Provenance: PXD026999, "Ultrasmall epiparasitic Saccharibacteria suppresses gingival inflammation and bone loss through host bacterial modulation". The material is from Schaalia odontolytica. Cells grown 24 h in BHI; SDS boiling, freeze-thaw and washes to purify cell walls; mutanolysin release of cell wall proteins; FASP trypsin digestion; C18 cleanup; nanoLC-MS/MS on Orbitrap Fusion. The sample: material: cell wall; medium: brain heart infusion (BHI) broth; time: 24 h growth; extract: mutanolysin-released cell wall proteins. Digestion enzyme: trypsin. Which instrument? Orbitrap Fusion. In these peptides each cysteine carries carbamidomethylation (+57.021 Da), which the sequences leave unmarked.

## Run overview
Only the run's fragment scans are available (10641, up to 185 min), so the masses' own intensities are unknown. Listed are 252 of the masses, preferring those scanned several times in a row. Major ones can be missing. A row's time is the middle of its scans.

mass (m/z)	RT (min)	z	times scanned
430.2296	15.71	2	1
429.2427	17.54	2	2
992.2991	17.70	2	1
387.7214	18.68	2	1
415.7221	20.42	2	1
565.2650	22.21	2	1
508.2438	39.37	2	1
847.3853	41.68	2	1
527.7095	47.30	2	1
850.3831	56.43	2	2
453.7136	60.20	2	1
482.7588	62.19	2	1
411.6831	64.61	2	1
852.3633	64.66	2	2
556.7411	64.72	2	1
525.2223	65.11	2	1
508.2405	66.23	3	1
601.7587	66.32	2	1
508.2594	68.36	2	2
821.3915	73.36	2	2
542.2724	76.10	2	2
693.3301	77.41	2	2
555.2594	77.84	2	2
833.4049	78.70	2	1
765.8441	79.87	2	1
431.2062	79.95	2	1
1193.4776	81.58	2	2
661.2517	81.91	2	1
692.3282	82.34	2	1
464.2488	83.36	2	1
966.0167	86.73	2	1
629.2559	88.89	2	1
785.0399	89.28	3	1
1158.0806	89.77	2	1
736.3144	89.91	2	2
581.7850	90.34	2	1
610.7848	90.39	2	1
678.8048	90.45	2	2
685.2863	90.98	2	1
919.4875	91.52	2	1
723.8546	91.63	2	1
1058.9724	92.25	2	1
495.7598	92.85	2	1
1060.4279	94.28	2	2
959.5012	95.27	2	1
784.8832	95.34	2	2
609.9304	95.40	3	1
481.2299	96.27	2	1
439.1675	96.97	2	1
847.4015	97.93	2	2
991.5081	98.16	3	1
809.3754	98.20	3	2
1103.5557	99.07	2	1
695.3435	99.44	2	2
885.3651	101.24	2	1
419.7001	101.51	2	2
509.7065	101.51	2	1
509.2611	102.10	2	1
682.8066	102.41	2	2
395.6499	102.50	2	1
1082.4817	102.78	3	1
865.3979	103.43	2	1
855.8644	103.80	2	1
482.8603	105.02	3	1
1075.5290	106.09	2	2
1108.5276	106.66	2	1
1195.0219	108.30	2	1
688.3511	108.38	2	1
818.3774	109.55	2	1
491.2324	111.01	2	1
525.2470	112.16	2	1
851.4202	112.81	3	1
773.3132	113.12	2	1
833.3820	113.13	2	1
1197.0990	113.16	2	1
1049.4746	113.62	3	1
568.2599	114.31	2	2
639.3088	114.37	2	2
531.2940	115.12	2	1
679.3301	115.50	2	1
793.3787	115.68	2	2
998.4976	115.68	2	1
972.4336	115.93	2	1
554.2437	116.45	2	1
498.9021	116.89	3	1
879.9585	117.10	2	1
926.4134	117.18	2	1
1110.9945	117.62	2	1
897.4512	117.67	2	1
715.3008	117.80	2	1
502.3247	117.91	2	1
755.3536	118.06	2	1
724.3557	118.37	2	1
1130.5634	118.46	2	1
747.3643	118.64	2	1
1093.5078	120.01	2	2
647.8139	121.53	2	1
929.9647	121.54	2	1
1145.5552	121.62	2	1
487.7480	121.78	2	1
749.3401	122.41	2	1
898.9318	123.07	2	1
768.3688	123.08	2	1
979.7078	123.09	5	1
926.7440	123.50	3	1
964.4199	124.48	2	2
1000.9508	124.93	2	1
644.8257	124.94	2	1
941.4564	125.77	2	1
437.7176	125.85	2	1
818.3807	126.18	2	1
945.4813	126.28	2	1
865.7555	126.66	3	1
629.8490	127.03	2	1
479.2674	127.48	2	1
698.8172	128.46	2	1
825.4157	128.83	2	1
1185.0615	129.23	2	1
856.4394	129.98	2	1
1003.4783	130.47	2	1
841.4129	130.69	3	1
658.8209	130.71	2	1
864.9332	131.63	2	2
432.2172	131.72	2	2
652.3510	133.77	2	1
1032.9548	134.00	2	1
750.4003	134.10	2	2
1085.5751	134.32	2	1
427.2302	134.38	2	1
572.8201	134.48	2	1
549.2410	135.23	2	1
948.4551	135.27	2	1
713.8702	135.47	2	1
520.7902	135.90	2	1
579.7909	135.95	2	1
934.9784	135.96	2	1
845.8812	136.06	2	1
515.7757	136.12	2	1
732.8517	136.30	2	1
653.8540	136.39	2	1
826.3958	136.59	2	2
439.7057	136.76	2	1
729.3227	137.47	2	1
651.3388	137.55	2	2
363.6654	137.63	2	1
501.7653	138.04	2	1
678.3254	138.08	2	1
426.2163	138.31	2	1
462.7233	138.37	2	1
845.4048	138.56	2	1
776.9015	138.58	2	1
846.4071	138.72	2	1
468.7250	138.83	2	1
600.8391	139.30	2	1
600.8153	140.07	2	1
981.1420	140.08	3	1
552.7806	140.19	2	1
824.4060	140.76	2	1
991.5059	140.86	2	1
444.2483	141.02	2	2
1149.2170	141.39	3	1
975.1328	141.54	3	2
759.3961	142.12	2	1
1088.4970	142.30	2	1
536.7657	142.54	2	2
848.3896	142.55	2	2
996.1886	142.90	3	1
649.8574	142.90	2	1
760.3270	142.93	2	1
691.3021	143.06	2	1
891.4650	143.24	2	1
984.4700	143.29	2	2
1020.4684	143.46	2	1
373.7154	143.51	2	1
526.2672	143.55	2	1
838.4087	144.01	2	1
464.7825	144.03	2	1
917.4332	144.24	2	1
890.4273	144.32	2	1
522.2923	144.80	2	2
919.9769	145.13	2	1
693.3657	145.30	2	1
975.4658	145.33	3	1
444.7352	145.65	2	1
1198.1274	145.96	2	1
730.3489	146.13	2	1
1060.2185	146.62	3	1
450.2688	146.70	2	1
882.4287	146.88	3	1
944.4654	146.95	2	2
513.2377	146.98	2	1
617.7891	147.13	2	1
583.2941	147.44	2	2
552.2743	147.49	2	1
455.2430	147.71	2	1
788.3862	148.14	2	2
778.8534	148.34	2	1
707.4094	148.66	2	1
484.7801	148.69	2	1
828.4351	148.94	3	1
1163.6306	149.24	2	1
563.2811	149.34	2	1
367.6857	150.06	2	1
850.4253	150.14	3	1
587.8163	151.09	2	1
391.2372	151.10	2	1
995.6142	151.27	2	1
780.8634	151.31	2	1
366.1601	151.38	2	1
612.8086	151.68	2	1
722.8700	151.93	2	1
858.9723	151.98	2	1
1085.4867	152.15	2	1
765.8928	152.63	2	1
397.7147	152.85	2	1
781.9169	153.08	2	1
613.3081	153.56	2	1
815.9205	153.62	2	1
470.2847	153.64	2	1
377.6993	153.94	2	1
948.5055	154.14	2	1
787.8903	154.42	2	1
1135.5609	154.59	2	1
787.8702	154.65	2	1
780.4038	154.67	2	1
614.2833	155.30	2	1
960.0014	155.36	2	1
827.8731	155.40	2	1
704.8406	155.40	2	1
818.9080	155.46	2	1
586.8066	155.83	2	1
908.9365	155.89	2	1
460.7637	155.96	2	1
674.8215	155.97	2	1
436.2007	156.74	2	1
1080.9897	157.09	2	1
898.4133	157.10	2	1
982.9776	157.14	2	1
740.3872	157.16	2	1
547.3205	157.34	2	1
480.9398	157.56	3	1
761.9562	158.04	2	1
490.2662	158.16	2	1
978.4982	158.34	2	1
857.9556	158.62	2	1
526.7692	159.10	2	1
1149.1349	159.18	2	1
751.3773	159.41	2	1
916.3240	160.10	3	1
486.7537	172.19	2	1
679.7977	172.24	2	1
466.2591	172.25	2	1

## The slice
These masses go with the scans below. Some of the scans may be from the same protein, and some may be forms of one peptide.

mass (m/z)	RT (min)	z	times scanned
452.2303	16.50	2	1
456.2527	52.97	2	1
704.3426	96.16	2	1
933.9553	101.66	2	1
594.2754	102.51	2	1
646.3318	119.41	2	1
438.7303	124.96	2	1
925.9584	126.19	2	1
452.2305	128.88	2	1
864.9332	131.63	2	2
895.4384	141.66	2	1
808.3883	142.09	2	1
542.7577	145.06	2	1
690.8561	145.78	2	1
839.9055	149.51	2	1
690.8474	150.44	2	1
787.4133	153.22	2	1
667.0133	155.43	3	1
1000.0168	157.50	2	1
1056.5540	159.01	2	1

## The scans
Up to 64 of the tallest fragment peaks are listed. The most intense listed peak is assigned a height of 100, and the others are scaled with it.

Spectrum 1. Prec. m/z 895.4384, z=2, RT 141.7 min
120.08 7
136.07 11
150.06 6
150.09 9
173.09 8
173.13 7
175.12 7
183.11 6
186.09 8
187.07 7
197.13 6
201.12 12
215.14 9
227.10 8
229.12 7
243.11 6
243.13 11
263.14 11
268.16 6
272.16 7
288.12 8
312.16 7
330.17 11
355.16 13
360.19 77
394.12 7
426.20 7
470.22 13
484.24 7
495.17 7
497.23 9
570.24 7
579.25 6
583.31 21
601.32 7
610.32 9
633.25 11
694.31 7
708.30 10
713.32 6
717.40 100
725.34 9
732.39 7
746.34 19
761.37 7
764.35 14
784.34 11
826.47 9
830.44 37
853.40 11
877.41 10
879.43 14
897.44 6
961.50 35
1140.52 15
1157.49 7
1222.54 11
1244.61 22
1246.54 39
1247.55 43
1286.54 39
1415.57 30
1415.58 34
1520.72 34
Best candidate: DATPEQAAINEINAGIY, 0.55; alternatively another sequence or form, 0.45
Ion assignments: 136.07 = imm. Y, 187.07 = b_2, 288.12 = b_3, 713.32 = b_7, 784.34 = b_8, 879.43 = b_9-H2O, 897.44 = b_9, 1140.52 = b_11

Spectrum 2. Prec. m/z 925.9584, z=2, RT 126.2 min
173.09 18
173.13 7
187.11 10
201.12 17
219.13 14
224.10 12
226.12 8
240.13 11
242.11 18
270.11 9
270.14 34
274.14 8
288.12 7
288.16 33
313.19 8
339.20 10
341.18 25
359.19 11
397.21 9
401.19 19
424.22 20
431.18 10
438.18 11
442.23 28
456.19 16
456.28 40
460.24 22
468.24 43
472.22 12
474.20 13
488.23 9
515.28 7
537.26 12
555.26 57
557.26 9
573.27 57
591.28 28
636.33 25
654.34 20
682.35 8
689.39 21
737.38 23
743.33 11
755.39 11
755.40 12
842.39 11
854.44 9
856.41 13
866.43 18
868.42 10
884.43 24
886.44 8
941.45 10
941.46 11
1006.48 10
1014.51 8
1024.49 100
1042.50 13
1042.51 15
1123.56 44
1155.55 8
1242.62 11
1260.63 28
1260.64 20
Best candidate: ATSVTMPALGESVTEGTVT, 0.90
Ion assignments: 173.09 = b_2, 201.12 = y_2-H2O, 219.13 = y_2, 242.11 = b_3-H2O, 270.11 = internal-TEG-H2O, 270.14 = internal-TSV-H2O, 288.12 = internal-TEG, 288.16 = internal-TSV, 339.20 = internal-PALG, 341.18 = b_4-H2O, 359.19 = b_4, 401.19 = internal-TMPA, 442.23 = b_5-H2O, 460.24 = b_5, 468.24 = internal-PALGE, 488.23 = y_5-H2O, 573.27 = b_6-H2O, 591.28 = b_6, 854.44 = b_9-H2O, 1242.62 = y_13-H2O, 1260.63 = y_13

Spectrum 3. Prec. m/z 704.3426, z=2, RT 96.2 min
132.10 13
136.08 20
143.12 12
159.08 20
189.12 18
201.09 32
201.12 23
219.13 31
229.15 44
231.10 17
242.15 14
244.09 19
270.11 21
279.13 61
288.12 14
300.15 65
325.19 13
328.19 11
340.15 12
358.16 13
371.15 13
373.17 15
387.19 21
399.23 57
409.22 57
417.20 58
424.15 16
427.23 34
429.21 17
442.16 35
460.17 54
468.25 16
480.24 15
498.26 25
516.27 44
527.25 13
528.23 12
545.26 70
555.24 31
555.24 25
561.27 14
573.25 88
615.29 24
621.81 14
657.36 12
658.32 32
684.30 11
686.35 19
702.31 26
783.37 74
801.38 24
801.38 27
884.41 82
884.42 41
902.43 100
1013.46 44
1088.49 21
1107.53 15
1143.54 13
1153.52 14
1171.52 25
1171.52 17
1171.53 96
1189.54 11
Best candidate: M[+15.9949]PALGESVTEGTVT, 0.85; alternatively another sequence or form, 0.15
Ion assignments: 201.12 = y_2-H2O, 219.13 = y_2, 242.15 = internal-ALG, 270.11 = internal-TEG-H2O, 288.12 = internal-TEG, 300.15 = internal-LGE, 373.17 = internal-GESV, 387.19 = internal-LGES, 417.20 = internal-ESVT, 429.21 = b_4, 468.25 = internal-PALGE, 615.29 = b_6, 684.30 = b_7-H2O, 702.31 = b_7, 783.37 = b_8-H2O, 801.38 = b_8, 884.42 = b_9-H2O, 902.43 = b_9, 1013.46 = b_10-H2O, 1088.49 = b_11, 1171.53 = b_12-H2O, 1189.54 = b_12

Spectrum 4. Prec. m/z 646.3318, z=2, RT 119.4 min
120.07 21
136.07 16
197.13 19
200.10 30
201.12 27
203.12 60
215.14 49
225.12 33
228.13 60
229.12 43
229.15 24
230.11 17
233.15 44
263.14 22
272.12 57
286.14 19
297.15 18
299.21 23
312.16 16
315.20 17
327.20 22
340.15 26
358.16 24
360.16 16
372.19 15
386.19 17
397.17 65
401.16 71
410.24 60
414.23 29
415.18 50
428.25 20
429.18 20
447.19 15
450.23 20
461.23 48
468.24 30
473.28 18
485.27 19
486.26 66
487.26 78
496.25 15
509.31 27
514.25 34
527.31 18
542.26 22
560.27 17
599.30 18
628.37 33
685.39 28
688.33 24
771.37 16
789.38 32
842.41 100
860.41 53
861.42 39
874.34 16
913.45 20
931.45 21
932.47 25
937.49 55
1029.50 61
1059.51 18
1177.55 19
Best candidate: MVESLQTAAQLT, 0.99
Ion assignments: 120.07 = y_1, 203.12 = a_2, 215.14 = y_2-H2O, 233.15 = y_2, 360.16 = b_3, 372.19 = internal-QTAA, 414.23 = y_4-H2O, 429.18 = b_4-H2O, 447.19 = b_4, 485.27 = y_5-H2O, 486.26 = y_5-NH3, 542.26 = b_5-H2O, 560.27 = b_5, 688.33 = b_6, 771.37 = b_7-H2O, 789.38 = b_7, 842.41 = b_8-H2O, 860.41 = b_8, 913.45 = b_9-H2O, 931.45 = b_9, 1059.51 = b_10

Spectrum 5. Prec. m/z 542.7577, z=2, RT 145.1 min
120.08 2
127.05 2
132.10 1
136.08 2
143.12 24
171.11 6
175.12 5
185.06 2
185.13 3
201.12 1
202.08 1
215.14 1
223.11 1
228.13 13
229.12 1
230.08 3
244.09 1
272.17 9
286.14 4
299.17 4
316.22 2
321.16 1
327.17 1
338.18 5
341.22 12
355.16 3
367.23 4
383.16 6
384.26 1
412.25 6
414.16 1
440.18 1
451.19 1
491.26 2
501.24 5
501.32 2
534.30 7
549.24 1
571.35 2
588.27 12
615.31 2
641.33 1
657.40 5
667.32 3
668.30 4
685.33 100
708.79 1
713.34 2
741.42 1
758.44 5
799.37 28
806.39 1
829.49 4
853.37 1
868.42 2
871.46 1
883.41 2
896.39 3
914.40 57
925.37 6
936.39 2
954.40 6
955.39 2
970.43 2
Best candidate: GIDNPSYYR, 0.99
Ion assignments: 136.08 = imm. Y, 143.12 = a_2, 171.11 = b_2, 175.12 = y_1, 201.12 = internal-ID-CO, 202.08 = internal-DN-CO, 229.12 = internal-ID, 230.08 = internal-DN, 286.14 = b_3, 321.16 = y_2-NH3, 338.18 = y_2, 414.16 = internal-DNPS, 501.24 = y_3, 588.27 = y_4, 667.32 = y_5-H2O, 668.30 = y_5-NH3, 685.33 = y_5, 799.37 = y_6, 896.39 = y_7-H2O, 914.40 = y_7

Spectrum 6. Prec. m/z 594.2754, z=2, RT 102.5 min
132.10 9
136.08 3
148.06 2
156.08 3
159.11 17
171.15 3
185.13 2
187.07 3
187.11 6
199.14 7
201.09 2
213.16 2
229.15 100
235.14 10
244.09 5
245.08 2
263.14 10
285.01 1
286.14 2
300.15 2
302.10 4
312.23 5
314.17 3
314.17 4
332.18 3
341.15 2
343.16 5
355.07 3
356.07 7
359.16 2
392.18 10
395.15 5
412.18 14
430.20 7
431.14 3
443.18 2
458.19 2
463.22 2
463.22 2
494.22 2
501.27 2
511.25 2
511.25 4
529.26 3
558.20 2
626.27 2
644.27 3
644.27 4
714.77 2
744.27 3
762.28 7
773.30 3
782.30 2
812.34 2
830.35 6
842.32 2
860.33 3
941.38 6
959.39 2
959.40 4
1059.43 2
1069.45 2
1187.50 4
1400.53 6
Best candidate: SVGDAVDADEPL, 0.99
Ion assignments: 132.10 = y_1, 159.11 = a_2, 187.07 = internal-DA, 187.11 = b_2, 229.15 = y_2, 244.09 = internal-GDA, 245.08 = internal-DE, 286.14 = internal-DAV, 302.10 = internal-DAD, 341.15 = b_4-H2O, 343.16 = internal-VGDA, 359.16 = b_4, 412.18 = b_5-H2O, 430.20 = b_5, 431.14 = internal-DADE, 501.27 = a_6, 511.25 = b_6-H2O, 529.26 = b_6, 626.27 = b_7-H2O, 812.34 = b_9-H2O, 830.35 = b_9, 941.38 = b_10-H2O, 959.40 = b_10

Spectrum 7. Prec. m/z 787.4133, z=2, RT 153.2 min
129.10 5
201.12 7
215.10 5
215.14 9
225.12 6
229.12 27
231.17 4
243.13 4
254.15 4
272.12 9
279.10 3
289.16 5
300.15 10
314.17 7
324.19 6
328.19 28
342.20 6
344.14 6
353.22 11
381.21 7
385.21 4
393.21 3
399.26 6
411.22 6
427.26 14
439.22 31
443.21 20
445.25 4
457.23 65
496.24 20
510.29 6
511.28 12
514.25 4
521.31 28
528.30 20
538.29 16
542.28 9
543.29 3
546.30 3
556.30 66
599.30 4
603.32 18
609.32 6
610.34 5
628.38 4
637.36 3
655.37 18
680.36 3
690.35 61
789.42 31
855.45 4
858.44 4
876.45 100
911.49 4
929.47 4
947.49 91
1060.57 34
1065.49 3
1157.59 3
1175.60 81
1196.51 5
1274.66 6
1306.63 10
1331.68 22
Best candidate: ELGVDLASVSGTGVGGR, 0.99
Ion assignments: 201.12 = internal-DL-CO, 215.10 = internal-VD, 215.14 = a_2, 225.12 = b_2-H2O, 229.12 = internal-DL, 243.13 = b_2, 272.12 = internal-GVD, 289.16 = y_3, 300.15 = b_3, 328.19 = internal-VDL, 381.21 = b_4-H2O, 385.21 = internal-LGVD, 445.25 = y_5, 496.24 = b_5-H2O, 514.25 = b_5, 546.30 = y_6, 603.32 = y_7, 609.32 = b_6-H2O, 680.36 = b_7-H2O, 690.35 = y_8, 789.42 = y_9, 858.44 = y_10-H2O, 876.45 = y_10, 929.47 = y_11-H2O, 947.49 = y_11, 1060.57 = y_12, 1157.59 = y_13-H2O, 1175.60 = y_13, 1274.66 = y_14, 1331.68 = y_15

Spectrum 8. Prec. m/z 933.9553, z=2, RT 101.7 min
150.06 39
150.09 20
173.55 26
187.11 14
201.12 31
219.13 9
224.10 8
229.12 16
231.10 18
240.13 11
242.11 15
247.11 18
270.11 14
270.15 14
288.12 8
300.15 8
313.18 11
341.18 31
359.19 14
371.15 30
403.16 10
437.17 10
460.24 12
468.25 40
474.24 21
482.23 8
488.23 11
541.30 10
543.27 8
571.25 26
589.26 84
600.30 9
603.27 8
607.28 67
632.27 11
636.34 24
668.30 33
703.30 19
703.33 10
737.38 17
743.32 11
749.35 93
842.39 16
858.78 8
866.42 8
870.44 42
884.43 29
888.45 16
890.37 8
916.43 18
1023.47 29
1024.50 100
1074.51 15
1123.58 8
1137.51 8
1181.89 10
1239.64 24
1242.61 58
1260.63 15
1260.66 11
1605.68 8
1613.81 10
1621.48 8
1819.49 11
Against scan 2, this peptide measures about 15.99 Da heavier. The peaks in common include that scan's b_4, b_5 and y_2. Shifted by that mass: that scan's b_6 to 607.28.
Best candidate: ATSVTM[+15.9949]PALGESVTEGTVT, 0.90
Ion assignments: 201.12 = y_2-H2O, 219.13 = y_2, 242.11 = b_3-H2O, 270.11 = internal-TEG-H2O, 288.12 = internal-TEG, 300.15 = internal-LGE, 341.18 = b_4-H2O, 359.19 = b_4, 460.24 = b_5, 468.25 = internal-PALGE, 488.23 = y_5-H2O, 543.27 = b_6-CH4SO, 589.26 = b_6-H2O, 607.28 = b_6, 870.44 = b_9-H2O, 888.45 = b_9, 1074.51 = b_11, 1242.61 = b_13-H2O, 1260.63 = b_13

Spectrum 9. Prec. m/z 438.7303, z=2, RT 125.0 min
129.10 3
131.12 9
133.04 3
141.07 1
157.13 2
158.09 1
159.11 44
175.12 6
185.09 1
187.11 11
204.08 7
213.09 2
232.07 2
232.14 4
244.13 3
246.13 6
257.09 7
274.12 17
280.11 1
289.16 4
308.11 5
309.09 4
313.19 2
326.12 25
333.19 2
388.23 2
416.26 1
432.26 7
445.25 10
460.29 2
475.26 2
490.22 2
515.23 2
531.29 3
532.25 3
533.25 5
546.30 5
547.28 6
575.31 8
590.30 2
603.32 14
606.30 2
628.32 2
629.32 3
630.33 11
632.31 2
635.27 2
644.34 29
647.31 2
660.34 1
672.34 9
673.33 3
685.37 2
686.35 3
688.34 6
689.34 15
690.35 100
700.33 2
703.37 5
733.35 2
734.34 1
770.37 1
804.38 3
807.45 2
Compared with scan 7, the neutral mass is about 697.37 Da lighter. The peaks in common include scan 7's y_3, y_5, y_6, y_7 and y_8.
Best candidate: SVSGTGVGGR, 0.99
Ion assignments: 158.09 = y_1-NH3, 159.11 = a_2, 175.12 = y_1, 187.11 = b_2, 232.14 = y_2, 244.13 = internal-VSG, 289.16 = y_3, 388.23 = y_4, 445.25 = y_5, 546.30 = y_6, 603.32 = y_7, 672.34 = y_8-H2O, 673.33 = y_8-NH3, 690.35 = y_8

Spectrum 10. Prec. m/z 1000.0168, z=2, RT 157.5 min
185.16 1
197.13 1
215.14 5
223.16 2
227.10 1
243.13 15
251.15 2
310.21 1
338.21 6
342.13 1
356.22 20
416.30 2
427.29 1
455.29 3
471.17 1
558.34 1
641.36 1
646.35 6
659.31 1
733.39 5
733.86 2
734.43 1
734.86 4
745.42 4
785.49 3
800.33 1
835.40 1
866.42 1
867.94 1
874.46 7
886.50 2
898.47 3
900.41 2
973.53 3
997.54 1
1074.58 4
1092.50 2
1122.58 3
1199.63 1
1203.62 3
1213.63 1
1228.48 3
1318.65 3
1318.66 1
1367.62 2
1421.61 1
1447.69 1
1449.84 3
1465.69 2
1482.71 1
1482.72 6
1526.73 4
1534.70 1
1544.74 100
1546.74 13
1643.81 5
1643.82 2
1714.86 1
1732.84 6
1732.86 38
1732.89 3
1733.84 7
Best candidate: EILVPEDETVEVGTEIAR, 0.99
Ion assignments: 197.13 = internal-VP, 215.14 = a_2, 227.10 = internal-PE, 243.13 = b_2, 310.21 = internal-LVP, 338.21 = b_3-H2O, 342.13 = internal-PED, 356.22 = b_3, 427.29 = a_4, 455.29 = b_4, 471.17 = internal-PEDE, 646.35 = y_6, 745.42 = y_7, 874.46 = y_8, 973.53 = y_9, 1074.58 = y_10, 1203.62 = y_11, 1318.65 = y_12, 1447.69 = y_13, 1526.73 = y_14-H2O, 1544.74 = y_14, 1643.82 = y_15

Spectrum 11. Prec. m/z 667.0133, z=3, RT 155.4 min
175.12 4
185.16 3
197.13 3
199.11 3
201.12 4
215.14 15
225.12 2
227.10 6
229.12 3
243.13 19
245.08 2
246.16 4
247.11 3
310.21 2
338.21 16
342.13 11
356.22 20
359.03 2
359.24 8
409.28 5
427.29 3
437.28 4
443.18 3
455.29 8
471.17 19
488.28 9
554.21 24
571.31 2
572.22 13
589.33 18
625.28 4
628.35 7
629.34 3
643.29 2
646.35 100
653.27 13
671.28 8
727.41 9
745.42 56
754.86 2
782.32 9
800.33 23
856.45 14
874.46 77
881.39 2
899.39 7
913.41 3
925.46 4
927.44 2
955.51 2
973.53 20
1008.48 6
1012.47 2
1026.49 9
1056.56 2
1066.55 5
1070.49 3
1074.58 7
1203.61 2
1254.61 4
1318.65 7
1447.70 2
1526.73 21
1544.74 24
The same neutral mass as scan 10, in a different charge state, but 2 min earlier. Recurring here: that scan's y_7, y_8, y_9, y_10, y_11, y_12, y_13 and y_14.
Best candidate: EILVPEDETVEVGTEIAR, 0.99
Ion assignments: 175.12 = y_1, 197.13 = internal-VP, 199.11 = internal-PE-CO, 201.12 = internal-TV, 215.14 = a_2, 225.12 = b_2-H2O, 227.10 = internal-PE, 229.12 = internal-VE, 243.13 = b_2, 245.08 = internal-ED, 246.16 = y_2, 310.21 = internal-LVP, 338.21 = b_3-H2O, 342.13 = internal-PED, 356.22 = b_3, 359.24 = y_3, 427.29 = a_4, 437.28 = b_4-H2O, 455.29 = b_4, 471.17 = internal-PEDE, 488.28 = y_4, 572.22 = internal-PEDET, 589.33 = y_5, 628.35 = y_6-H2O, 646.35 = y_6, 671.28 = internal-PEDETV, 727.41 = y_7-H2O, 745.42 = y_7, 856.45 = y_8-H2O, 874.46 = y_8, 925.46 = b_8, 955.51 = y_9-H2O, 973.53 = y_9, 1008.48 = b_9-H2O, 1026.49 = b_9, 1056.56 = y_10-H2O, 1074.58 = y_10, 1203.61 = y_11, 1254.61 = b_11, 1318.65 = y_12, 1447.70 = y_13, 1526.73 = y_14-H2O, 1544.74 = y_14

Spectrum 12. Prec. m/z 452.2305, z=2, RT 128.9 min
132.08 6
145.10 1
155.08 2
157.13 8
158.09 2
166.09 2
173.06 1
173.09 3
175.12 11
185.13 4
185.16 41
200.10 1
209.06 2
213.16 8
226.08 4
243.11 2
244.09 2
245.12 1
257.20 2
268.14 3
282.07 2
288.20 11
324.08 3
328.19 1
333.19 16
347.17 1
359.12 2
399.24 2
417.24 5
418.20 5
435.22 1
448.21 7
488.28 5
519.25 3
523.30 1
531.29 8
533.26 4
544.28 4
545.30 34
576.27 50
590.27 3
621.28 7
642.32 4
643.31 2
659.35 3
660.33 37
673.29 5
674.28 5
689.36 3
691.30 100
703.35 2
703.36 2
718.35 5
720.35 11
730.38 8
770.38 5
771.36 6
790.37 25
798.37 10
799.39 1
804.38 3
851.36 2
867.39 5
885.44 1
Best candidate: LVDGADASR, 0.99
Ion assignments: 158.09 = y_1-NH3, 173.06 = internal-DG, 175.12 = y_1, 185.16 = a_2, 213.16 = b_2, 244.09 = internal-DGA, 245.12 = y_2-NH3, 328.19 = b_3, 333.19 = y_3, 359.12 = internal-DGAD, 448.21 = y_4, 519.25 = y_5, 576.27 = y_6, 673.29 = y_7-H2O, 674.28 = y_7-NH3, 691.30 = y_7, 790.37 = y_8

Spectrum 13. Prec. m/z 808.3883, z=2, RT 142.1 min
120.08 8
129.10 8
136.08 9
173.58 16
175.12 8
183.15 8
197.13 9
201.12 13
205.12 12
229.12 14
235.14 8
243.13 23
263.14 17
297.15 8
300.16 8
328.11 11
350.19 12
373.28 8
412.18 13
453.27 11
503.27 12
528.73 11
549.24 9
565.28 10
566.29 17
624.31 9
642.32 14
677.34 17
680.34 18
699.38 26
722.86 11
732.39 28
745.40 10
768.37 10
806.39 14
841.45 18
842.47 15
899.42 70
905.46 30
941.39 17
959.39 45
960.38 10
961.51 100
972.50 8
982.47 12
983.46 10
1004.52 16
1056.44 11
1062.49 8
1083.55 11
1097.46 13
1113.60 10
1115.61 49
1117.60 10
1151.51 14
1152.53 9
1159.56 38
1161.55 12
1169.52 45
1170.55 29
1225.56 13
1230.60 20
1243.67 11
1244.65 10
Best candidate: SVGDAVDADEPLLEVS, 0.85; alternatively another sequence or form, 0.15
Ion assignments: 205.12 = y_2, 412.18 = b_5-H2O, 941.39 = b_10-H2O, 959.39 = b_10, 1056.44 = b_11, 1151.51 = b_12-H2O, 1169.52 = b_12

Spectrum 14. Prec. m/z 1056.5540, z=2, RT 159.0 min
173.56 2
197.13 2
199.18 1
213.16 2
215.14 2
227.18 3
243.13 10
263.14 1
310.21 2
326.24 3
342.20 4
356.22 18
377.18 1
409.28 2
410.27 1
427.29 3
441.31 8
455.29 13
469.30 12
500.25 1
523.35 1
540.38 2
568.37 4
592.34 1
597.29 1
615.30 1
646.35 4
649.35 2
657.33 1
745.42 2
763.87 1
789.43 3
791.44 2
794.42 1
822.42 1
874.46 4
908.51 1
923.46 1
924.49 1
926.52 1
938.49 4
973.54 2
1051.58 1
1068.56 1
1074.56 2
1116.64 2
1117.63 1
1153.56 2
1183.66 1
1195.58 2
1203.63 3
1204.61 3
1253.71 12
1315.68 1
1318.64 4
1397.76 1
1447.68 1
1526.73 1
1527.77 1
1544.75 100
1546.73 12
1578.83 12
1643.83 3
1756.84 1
Compared with scan 10, the neutral mass is about 113.07 Da heavier. The peaks in common include scan 10's y_8, y_9, y_10, y_11, y_12, y_13, y_14 and y_15. Moved by the same mass: that scan's b_2 to 356.22 (b_3 here), b_3 to 469.30 (b_4 here), b_4 to 568.37 (b_5 here).
Best candidate: LEILVPEDETVEVGTEIAR, 0.99
Ion assignments: 197.13 = internal-VP, 199.18 = internal-IL-CO, 213.16 = internal-LV, 215.14 = a_2, 227.18 = internal-IL, 243.13 = b_2, 310.21 = internal-LVP, 326.24 = internal-ILV, 356.22 = b_3, 441.31 = a_4, 455.29 = internal-EILV, 469.30 = b_4, 540.38 = a_5, 568.37 = b_5, 646.35 = y_6, 745.42 = y_7, 763.87 = y_14-H2O++, 822.42 = y_15++, 874.46 = y_8, 973.54 = y_9, 1074.56 = y_10, 1203.63 = y_11, 1318.64 = y_12, 1447.68 = y_13, 1526.73 = y_14-H2O, 1544.75 = y_14, 1643.83 = y_15

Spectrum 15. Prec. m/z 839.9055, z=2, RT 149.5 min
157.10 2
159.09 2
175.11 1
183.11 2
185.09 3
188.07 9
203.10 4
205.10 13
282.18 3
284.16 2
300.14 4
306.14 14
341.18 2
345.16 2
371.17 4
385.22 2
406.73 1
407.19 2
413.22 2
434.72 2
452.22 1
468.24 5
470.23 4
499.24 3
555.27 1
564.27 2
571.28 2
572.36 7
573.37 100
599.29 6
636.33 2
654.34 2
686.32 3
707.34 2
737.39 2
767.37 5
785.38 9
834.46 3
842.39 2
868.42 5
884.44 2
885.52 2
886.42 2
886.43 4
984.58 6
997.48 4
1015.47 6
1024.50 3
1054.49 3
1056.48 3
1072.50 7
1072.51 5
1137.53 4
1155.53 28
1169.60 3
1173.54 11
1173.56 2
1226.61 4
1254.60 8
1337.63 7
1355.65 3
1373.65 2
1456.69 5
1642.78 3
Compared with scan 3, the neutral mass is about 271.13 Da heavier. Shifted by that mass: scan 3's b_6 to 886.43 (b_9 here), b_8 to 1072.50 (b_11 here), b_9 to 1173.54 (b_12 here).
Best candidate: MPALGESVTEGTVTTW, 0.98
Ion assignments: 159.09 = imm. W, 205.10 = y_1, 282.18 = internal-PAL, 300.14 = b_3, 306.14 = y_2, 385.22 = a_4, 407.19 = y_3, 413.22 = b_4, 468.24 = internal-PALGE, 555.27 = internal-PALGES, 599.29 = b_6, 686.32 = b_7, 767.37 = b_8-H2O, 785.38 = b_8, 868.42 = b_9-H2O, 886.43 = b_9, 1015.47 = b_10, 1054.49 = b_11-H2O, 1072.50 = b_11, 1155.53 = b_12-H2O, 1173.54 = b_12, 1254.60 = b_13-H2O, 1355.65 = b_14-H2O, 1373.65 = b_14, 1456.69 = b_15-H2O

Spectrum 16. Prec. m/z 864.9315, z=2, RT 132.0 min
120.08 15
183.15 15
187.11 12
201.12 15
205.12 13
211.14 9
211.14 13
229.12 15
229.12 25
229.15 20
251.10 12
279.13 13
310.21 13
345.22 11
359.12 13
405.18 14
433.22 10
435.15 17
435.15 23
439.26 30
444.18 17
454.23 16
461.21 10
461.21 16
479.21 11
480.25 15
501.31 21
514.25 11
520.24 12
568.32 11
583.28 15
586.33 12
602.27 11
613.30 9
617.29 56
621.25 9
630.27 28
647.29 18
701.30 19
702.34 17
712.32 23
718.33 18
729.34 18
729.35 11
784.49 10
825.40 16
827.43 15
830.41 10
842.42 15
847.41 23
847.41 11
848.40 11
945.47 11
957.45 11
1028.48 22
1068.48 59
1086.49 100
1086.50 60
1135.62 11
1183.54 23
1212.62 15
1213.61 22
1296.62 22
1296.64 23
Best candidate: QVGDTVELDEPIVEVS, 0.90
Ion assignments: 187.11 = y_2-H2O, 205.12 = y_2, 310.21 = internal-PIV, 433.22 = y_4, 439.26 = internal-EPIV, 583.28 = b_6-NH3, 712.32 = b_7-NH3, 729.34 = b_7, 825.40 = b_8-NH3, 842.42 = b_8, 957.45 = b_9, 1068.48 = b_10-H2O, 1086.49 = b_10, 1183.54 = b_11, 1296.62 = b_12

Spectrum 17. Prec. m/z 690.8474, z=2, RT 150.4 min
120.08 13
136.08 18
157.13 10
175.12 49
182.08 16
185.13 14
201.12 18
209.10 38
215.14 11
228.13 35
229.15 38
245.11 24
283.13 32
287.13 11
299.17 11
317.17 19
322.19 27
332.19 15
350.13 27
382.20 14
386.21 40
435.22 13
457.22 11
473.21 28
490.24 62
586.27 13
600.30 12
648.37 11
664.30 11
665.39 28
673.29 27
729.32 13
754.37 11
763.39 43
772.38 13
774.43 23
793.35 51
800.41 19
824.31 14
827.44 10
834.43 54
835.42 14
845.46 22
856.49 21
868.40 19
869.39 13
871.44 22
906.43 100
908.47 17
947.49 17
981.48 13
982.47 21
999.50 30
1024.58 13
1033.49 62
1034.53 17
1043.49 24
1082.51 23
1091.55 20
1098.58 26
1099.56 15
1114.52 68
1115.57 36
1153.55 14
Best candidate: INATINDKEVTY, 0.90
Ion assignments: 136.08 = imm. Y, 182.08 = y_1, 228.13 = b_2, 283.13 = y_2, 299.17 = b_3, 382.20 = y_3, 754.37 = y_6, 868.40 = y_7, 981.48 = y_8, 982.47 = b_9-NH3, 999.50 = b_9, 1098.58 = b_10, 1153.55 = y_10

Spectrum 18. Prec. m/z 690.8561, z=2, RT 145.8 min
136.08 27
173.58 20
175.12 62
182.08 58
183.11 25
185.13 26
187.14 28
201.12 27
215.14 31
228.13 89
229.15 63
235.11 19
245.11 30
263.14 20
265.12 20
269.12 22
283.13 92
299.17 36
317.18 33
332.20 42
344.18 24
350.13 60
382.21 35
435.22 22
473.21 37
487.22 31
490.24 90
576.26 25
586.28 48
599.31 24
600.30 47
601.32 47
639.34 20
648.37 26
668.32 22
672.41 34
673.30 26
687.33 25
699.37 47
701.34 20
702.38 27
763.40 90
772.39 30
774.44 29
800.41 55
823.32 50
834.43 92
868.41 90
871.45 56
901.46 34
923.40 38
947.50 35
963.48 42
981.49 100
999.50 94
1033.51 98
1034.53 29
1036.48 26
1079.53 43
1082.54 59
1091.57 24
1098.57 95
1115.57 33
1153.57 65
The same precursor as scan 17, but 5 min earlier. Shared peaks include that scan's b_3, b_9, b_10, y_1, y_2, y_7, y_8 and y_10.
Best candidate: INATINDKEVTY, 0.99
Ion assignments: 136.08 = imm. Y, 182.08 = y_1, 228.13 = b_2, 265.12 = y_2-H2O, 283.13 = y_2, 299.17 = b_3, 382.21 = b_4-H2O, 639.34 = y_5, 868.41 = y_7, 963.48 = y_8-H2O, 981.49 = y_8, 999.50 = b_9, 1082.54 = y_9, 1098.57 = b_10, 1153.57 = y_10

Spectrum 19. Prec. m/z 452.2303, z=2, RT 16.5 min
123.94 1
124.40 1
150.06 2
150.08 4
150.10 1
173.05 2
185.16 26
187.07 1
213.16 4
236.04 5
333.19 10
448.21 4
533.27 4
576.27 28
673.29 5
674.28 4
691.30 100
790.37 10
The same precursor as scan 12, but 112 min earlier. The peaks in common include that scan's b_2, y_3, y_4, y_6, y_7 and y_8.
Best candidate: LVDGADASR, 0.99
Ion assignments: 185.16 = a_2, 187.07 = internal-AD, 213.16 = b_2, 333.19 = y_3, 448.21 = y_4, 576.27 = y_6, 673.29 = y_7-H2O, 674.28 = y_7-NH3, 691.30 = y_7, 790.37 = y_8

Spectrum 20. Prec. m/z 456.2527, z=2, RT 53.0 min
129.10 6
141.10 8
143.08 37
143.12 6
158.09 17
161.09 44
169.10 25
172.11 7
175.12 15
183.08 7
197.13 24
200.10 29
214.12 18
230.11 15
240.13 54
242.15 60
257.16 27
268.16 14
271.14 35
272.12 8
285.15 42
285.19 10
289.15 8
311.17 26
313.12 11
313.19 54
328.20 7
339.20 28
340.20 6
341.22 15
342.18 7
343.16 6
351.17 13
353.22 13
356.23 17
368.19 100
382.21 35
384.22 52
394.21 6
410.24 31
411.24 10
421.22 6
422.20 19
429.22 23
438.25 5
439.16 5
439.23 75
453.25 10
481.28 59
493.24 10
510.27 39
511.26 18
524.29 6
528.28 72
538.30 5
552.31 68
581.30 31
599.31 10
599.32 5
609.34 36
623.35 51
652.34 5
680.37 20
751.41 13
Best candidate: AAVAAPAAQAA, 0.99
Ion assignments: 143.08 = b_2, 161.09 = y_2, 240.13 = internal-AAP, 242.15 = b_3, 271.14 = y_3-H2O, 272.12 = y_3-NH3, 285.19 = a_4, 289.15 = y_3, 311.17 = internal-AAPA, 313.19 = b_4, 339.20 = internal-VAAP, 342.18 = y_4-H2O, 343.16 = y_4-NH3, 356.23 = a_5, 368.19 = internal-PAAQ, 384.22 = b_5, 439.23 = internal-PAAQA, 481.28 = b_6, 528.28 = y_6, 552.31 = b_7, 599.31 = y_7, 623.35 = b_8, 751.41 = b_9

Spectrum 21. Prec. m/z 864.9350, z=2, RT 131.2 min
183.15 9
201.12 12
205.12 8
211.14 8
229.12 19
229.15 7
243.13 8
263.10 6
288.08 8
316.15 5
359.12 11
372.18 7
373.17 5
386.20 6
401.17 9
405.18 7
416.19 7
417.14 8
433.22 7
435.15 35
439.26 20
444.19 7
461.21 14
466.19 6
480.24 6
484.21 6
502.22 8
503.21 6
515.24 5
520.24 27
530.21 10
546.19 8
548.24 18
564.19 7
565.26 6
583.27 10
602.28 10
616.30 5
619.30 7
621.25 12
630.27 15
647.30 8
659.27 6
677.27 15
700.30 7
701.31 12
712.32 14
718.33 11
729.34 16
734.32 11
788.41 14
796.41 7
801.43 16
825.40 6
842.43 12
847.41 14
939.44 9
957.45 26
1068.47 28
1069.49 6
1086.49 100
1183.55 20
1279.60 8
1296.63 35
The same precursor as scan 16. Shared peaks include scan 16's b_7, b_8, b_9, b_10, b_11, b_12 and y_2.
Best candidate: QVGDTVELDEPIVEVS, 0.90
Ion assignments: 205.12 = y_2, 316.15 = y_3-H2O, 439.26 = internal-EPIV, 484.21 = b_5-NH3, 583.27 = b_6-NH3, 712.32 = b_7-NH3, 729.34 = b_7, 825.40 = b_8-NH3, 842.43 = b_8, 939.44 = b_9-H2O, 957.45 = b_9, 1086.49 = b_10, 1183.55 = b_11, 1279.60 = b_12-NH3, 1296.63 = b_12

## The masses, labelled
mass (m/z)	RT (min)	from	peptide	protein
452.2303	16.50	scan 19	LVDGADASR	Dihydrolipoamide acetyltransferase component of pyruvate dehydrogenase complex (A0A0V8RQF9)
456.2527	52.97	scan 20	AAVAAPAAQAA	Dihydrolipoamide acetyltransferase component of pyruvate dehydrogenase complex (A0A0V8RQF9)
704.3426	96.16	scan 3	M[+15.9949]PALGESVTEGTVT	Dihydrolipoamide acetyltransferase component of pyruvate dehydrogenase complex (A0A0V8RQF9)
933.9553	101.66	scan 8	ATSVTM[+15.9949]PALGESVTEGTVT	Dihydrolipoamide acetyltransferase component of pyruvate dehydrogenase complex (A0A0V8RQF9)
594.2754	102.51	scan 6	SVGDAVDADEPL	Dihydrolipoamide acetyltransferase component of pyruvate dehydrogenase complex (A0A0V8RQF9)
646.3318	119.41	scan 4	MVESLQTAAQLT	Dihydrolipoamide acetyltransferase component of pyruvate dehydrogenase complex (A0A0V8RQF9)
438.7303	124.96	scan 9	SVSGTGVGGR	Dihydrolipoamide acetyltransferase component of pyruvate dehydrogenase complex (A0A0V8RQF9)
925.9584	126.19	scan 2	ATSVTMPALGESVTEGTVT	Dihydrolipoamide acetyltransferase component of pyruvate dehydrogenase complex (A0A0V8RQF9)
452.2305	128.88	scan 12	LVDGADASR	Dihydrolipoamide acetyltransferase component of pyruvate dehydrogenase complex (A0A0V8RQF9)
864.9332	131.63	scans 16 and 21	QVGDTVELDEPIVEVS	Dihydrolipoamide acetyltransferase component of pyruvate dehydrogenase complex (A0A0V8RQF9)
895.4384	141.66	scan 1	DATPEQAAINEINAGIY (uncertain)	UDP-N-acetylglucosamine diphosphorylase (A0A0V8RS76), if the peptide is right
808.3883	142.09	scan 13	SVGDAVDADEPLLEVS	Dihydrolipoamide acetyltransferase component of pyruvate dehydrogenase complex (A0A0V8RQF9)
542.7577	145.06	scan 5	GIDNPSYYR	Glycogen debranching enzyme (A0A2X0U2X8)
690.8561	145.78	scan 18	INATINDKEVTY	Dihydrolipoamide acetyltransferase component of pyruvate dehydrogenase complex (A0A0V8RQF9)
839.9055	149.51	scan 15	MPALGESVTEGTVTTW	Dihydrolipoamide acetyltransferase component of pyruvate dehydrogenase complex (A0A0V8RQF9)
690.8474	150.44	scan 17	INATINDKEVTY	Dihydrolipoamide acetyltransferase component of pyruvate dehydrogenase complex (A0A0V8RQF9)
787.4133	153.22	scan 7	ELGVDLASVSGTGVGGR	Dihydrolipoamide acetyltransferase component of pyruvate dehydrogenase complex (A0A0V8RQF9)
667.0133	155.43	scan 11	EILVPEDETVEVGTEIAR	Dihydrolipoamide acetyltransferase component of pyruvate dehydrogenase complex (A0A0V8RQF9)
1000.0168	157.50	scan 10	EILVPEDETVEVGTEIAR	Dihydrolipoamide acetyltransferase component of pyruvate dehydrogenase complex (A0A0V8RQF9)
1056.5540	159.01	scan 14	LEILVPEDETVEVGTEIAR	Dihydrolipoamide acetyltransferase component of pyruvate dehydrogenase complex (A0A0V8RQF9)

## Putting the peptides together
- Scans 2, 3, 4, 6, 7, 8, 9, 10, 11, 12, 13, 14, 15, 16, 17, 18, 19, 20 and 21: 14 peptides of Dihydrolipoamide acetyltransferase component of pyruvate dehydrogenase complex (APY09_07505, A0A0V8RQF9). These scans cover residues 2-22, 25-40, 57-75, 142-157, 287-303, 318-328, 354-365, 414-425 and 545-553 of its 573 residues.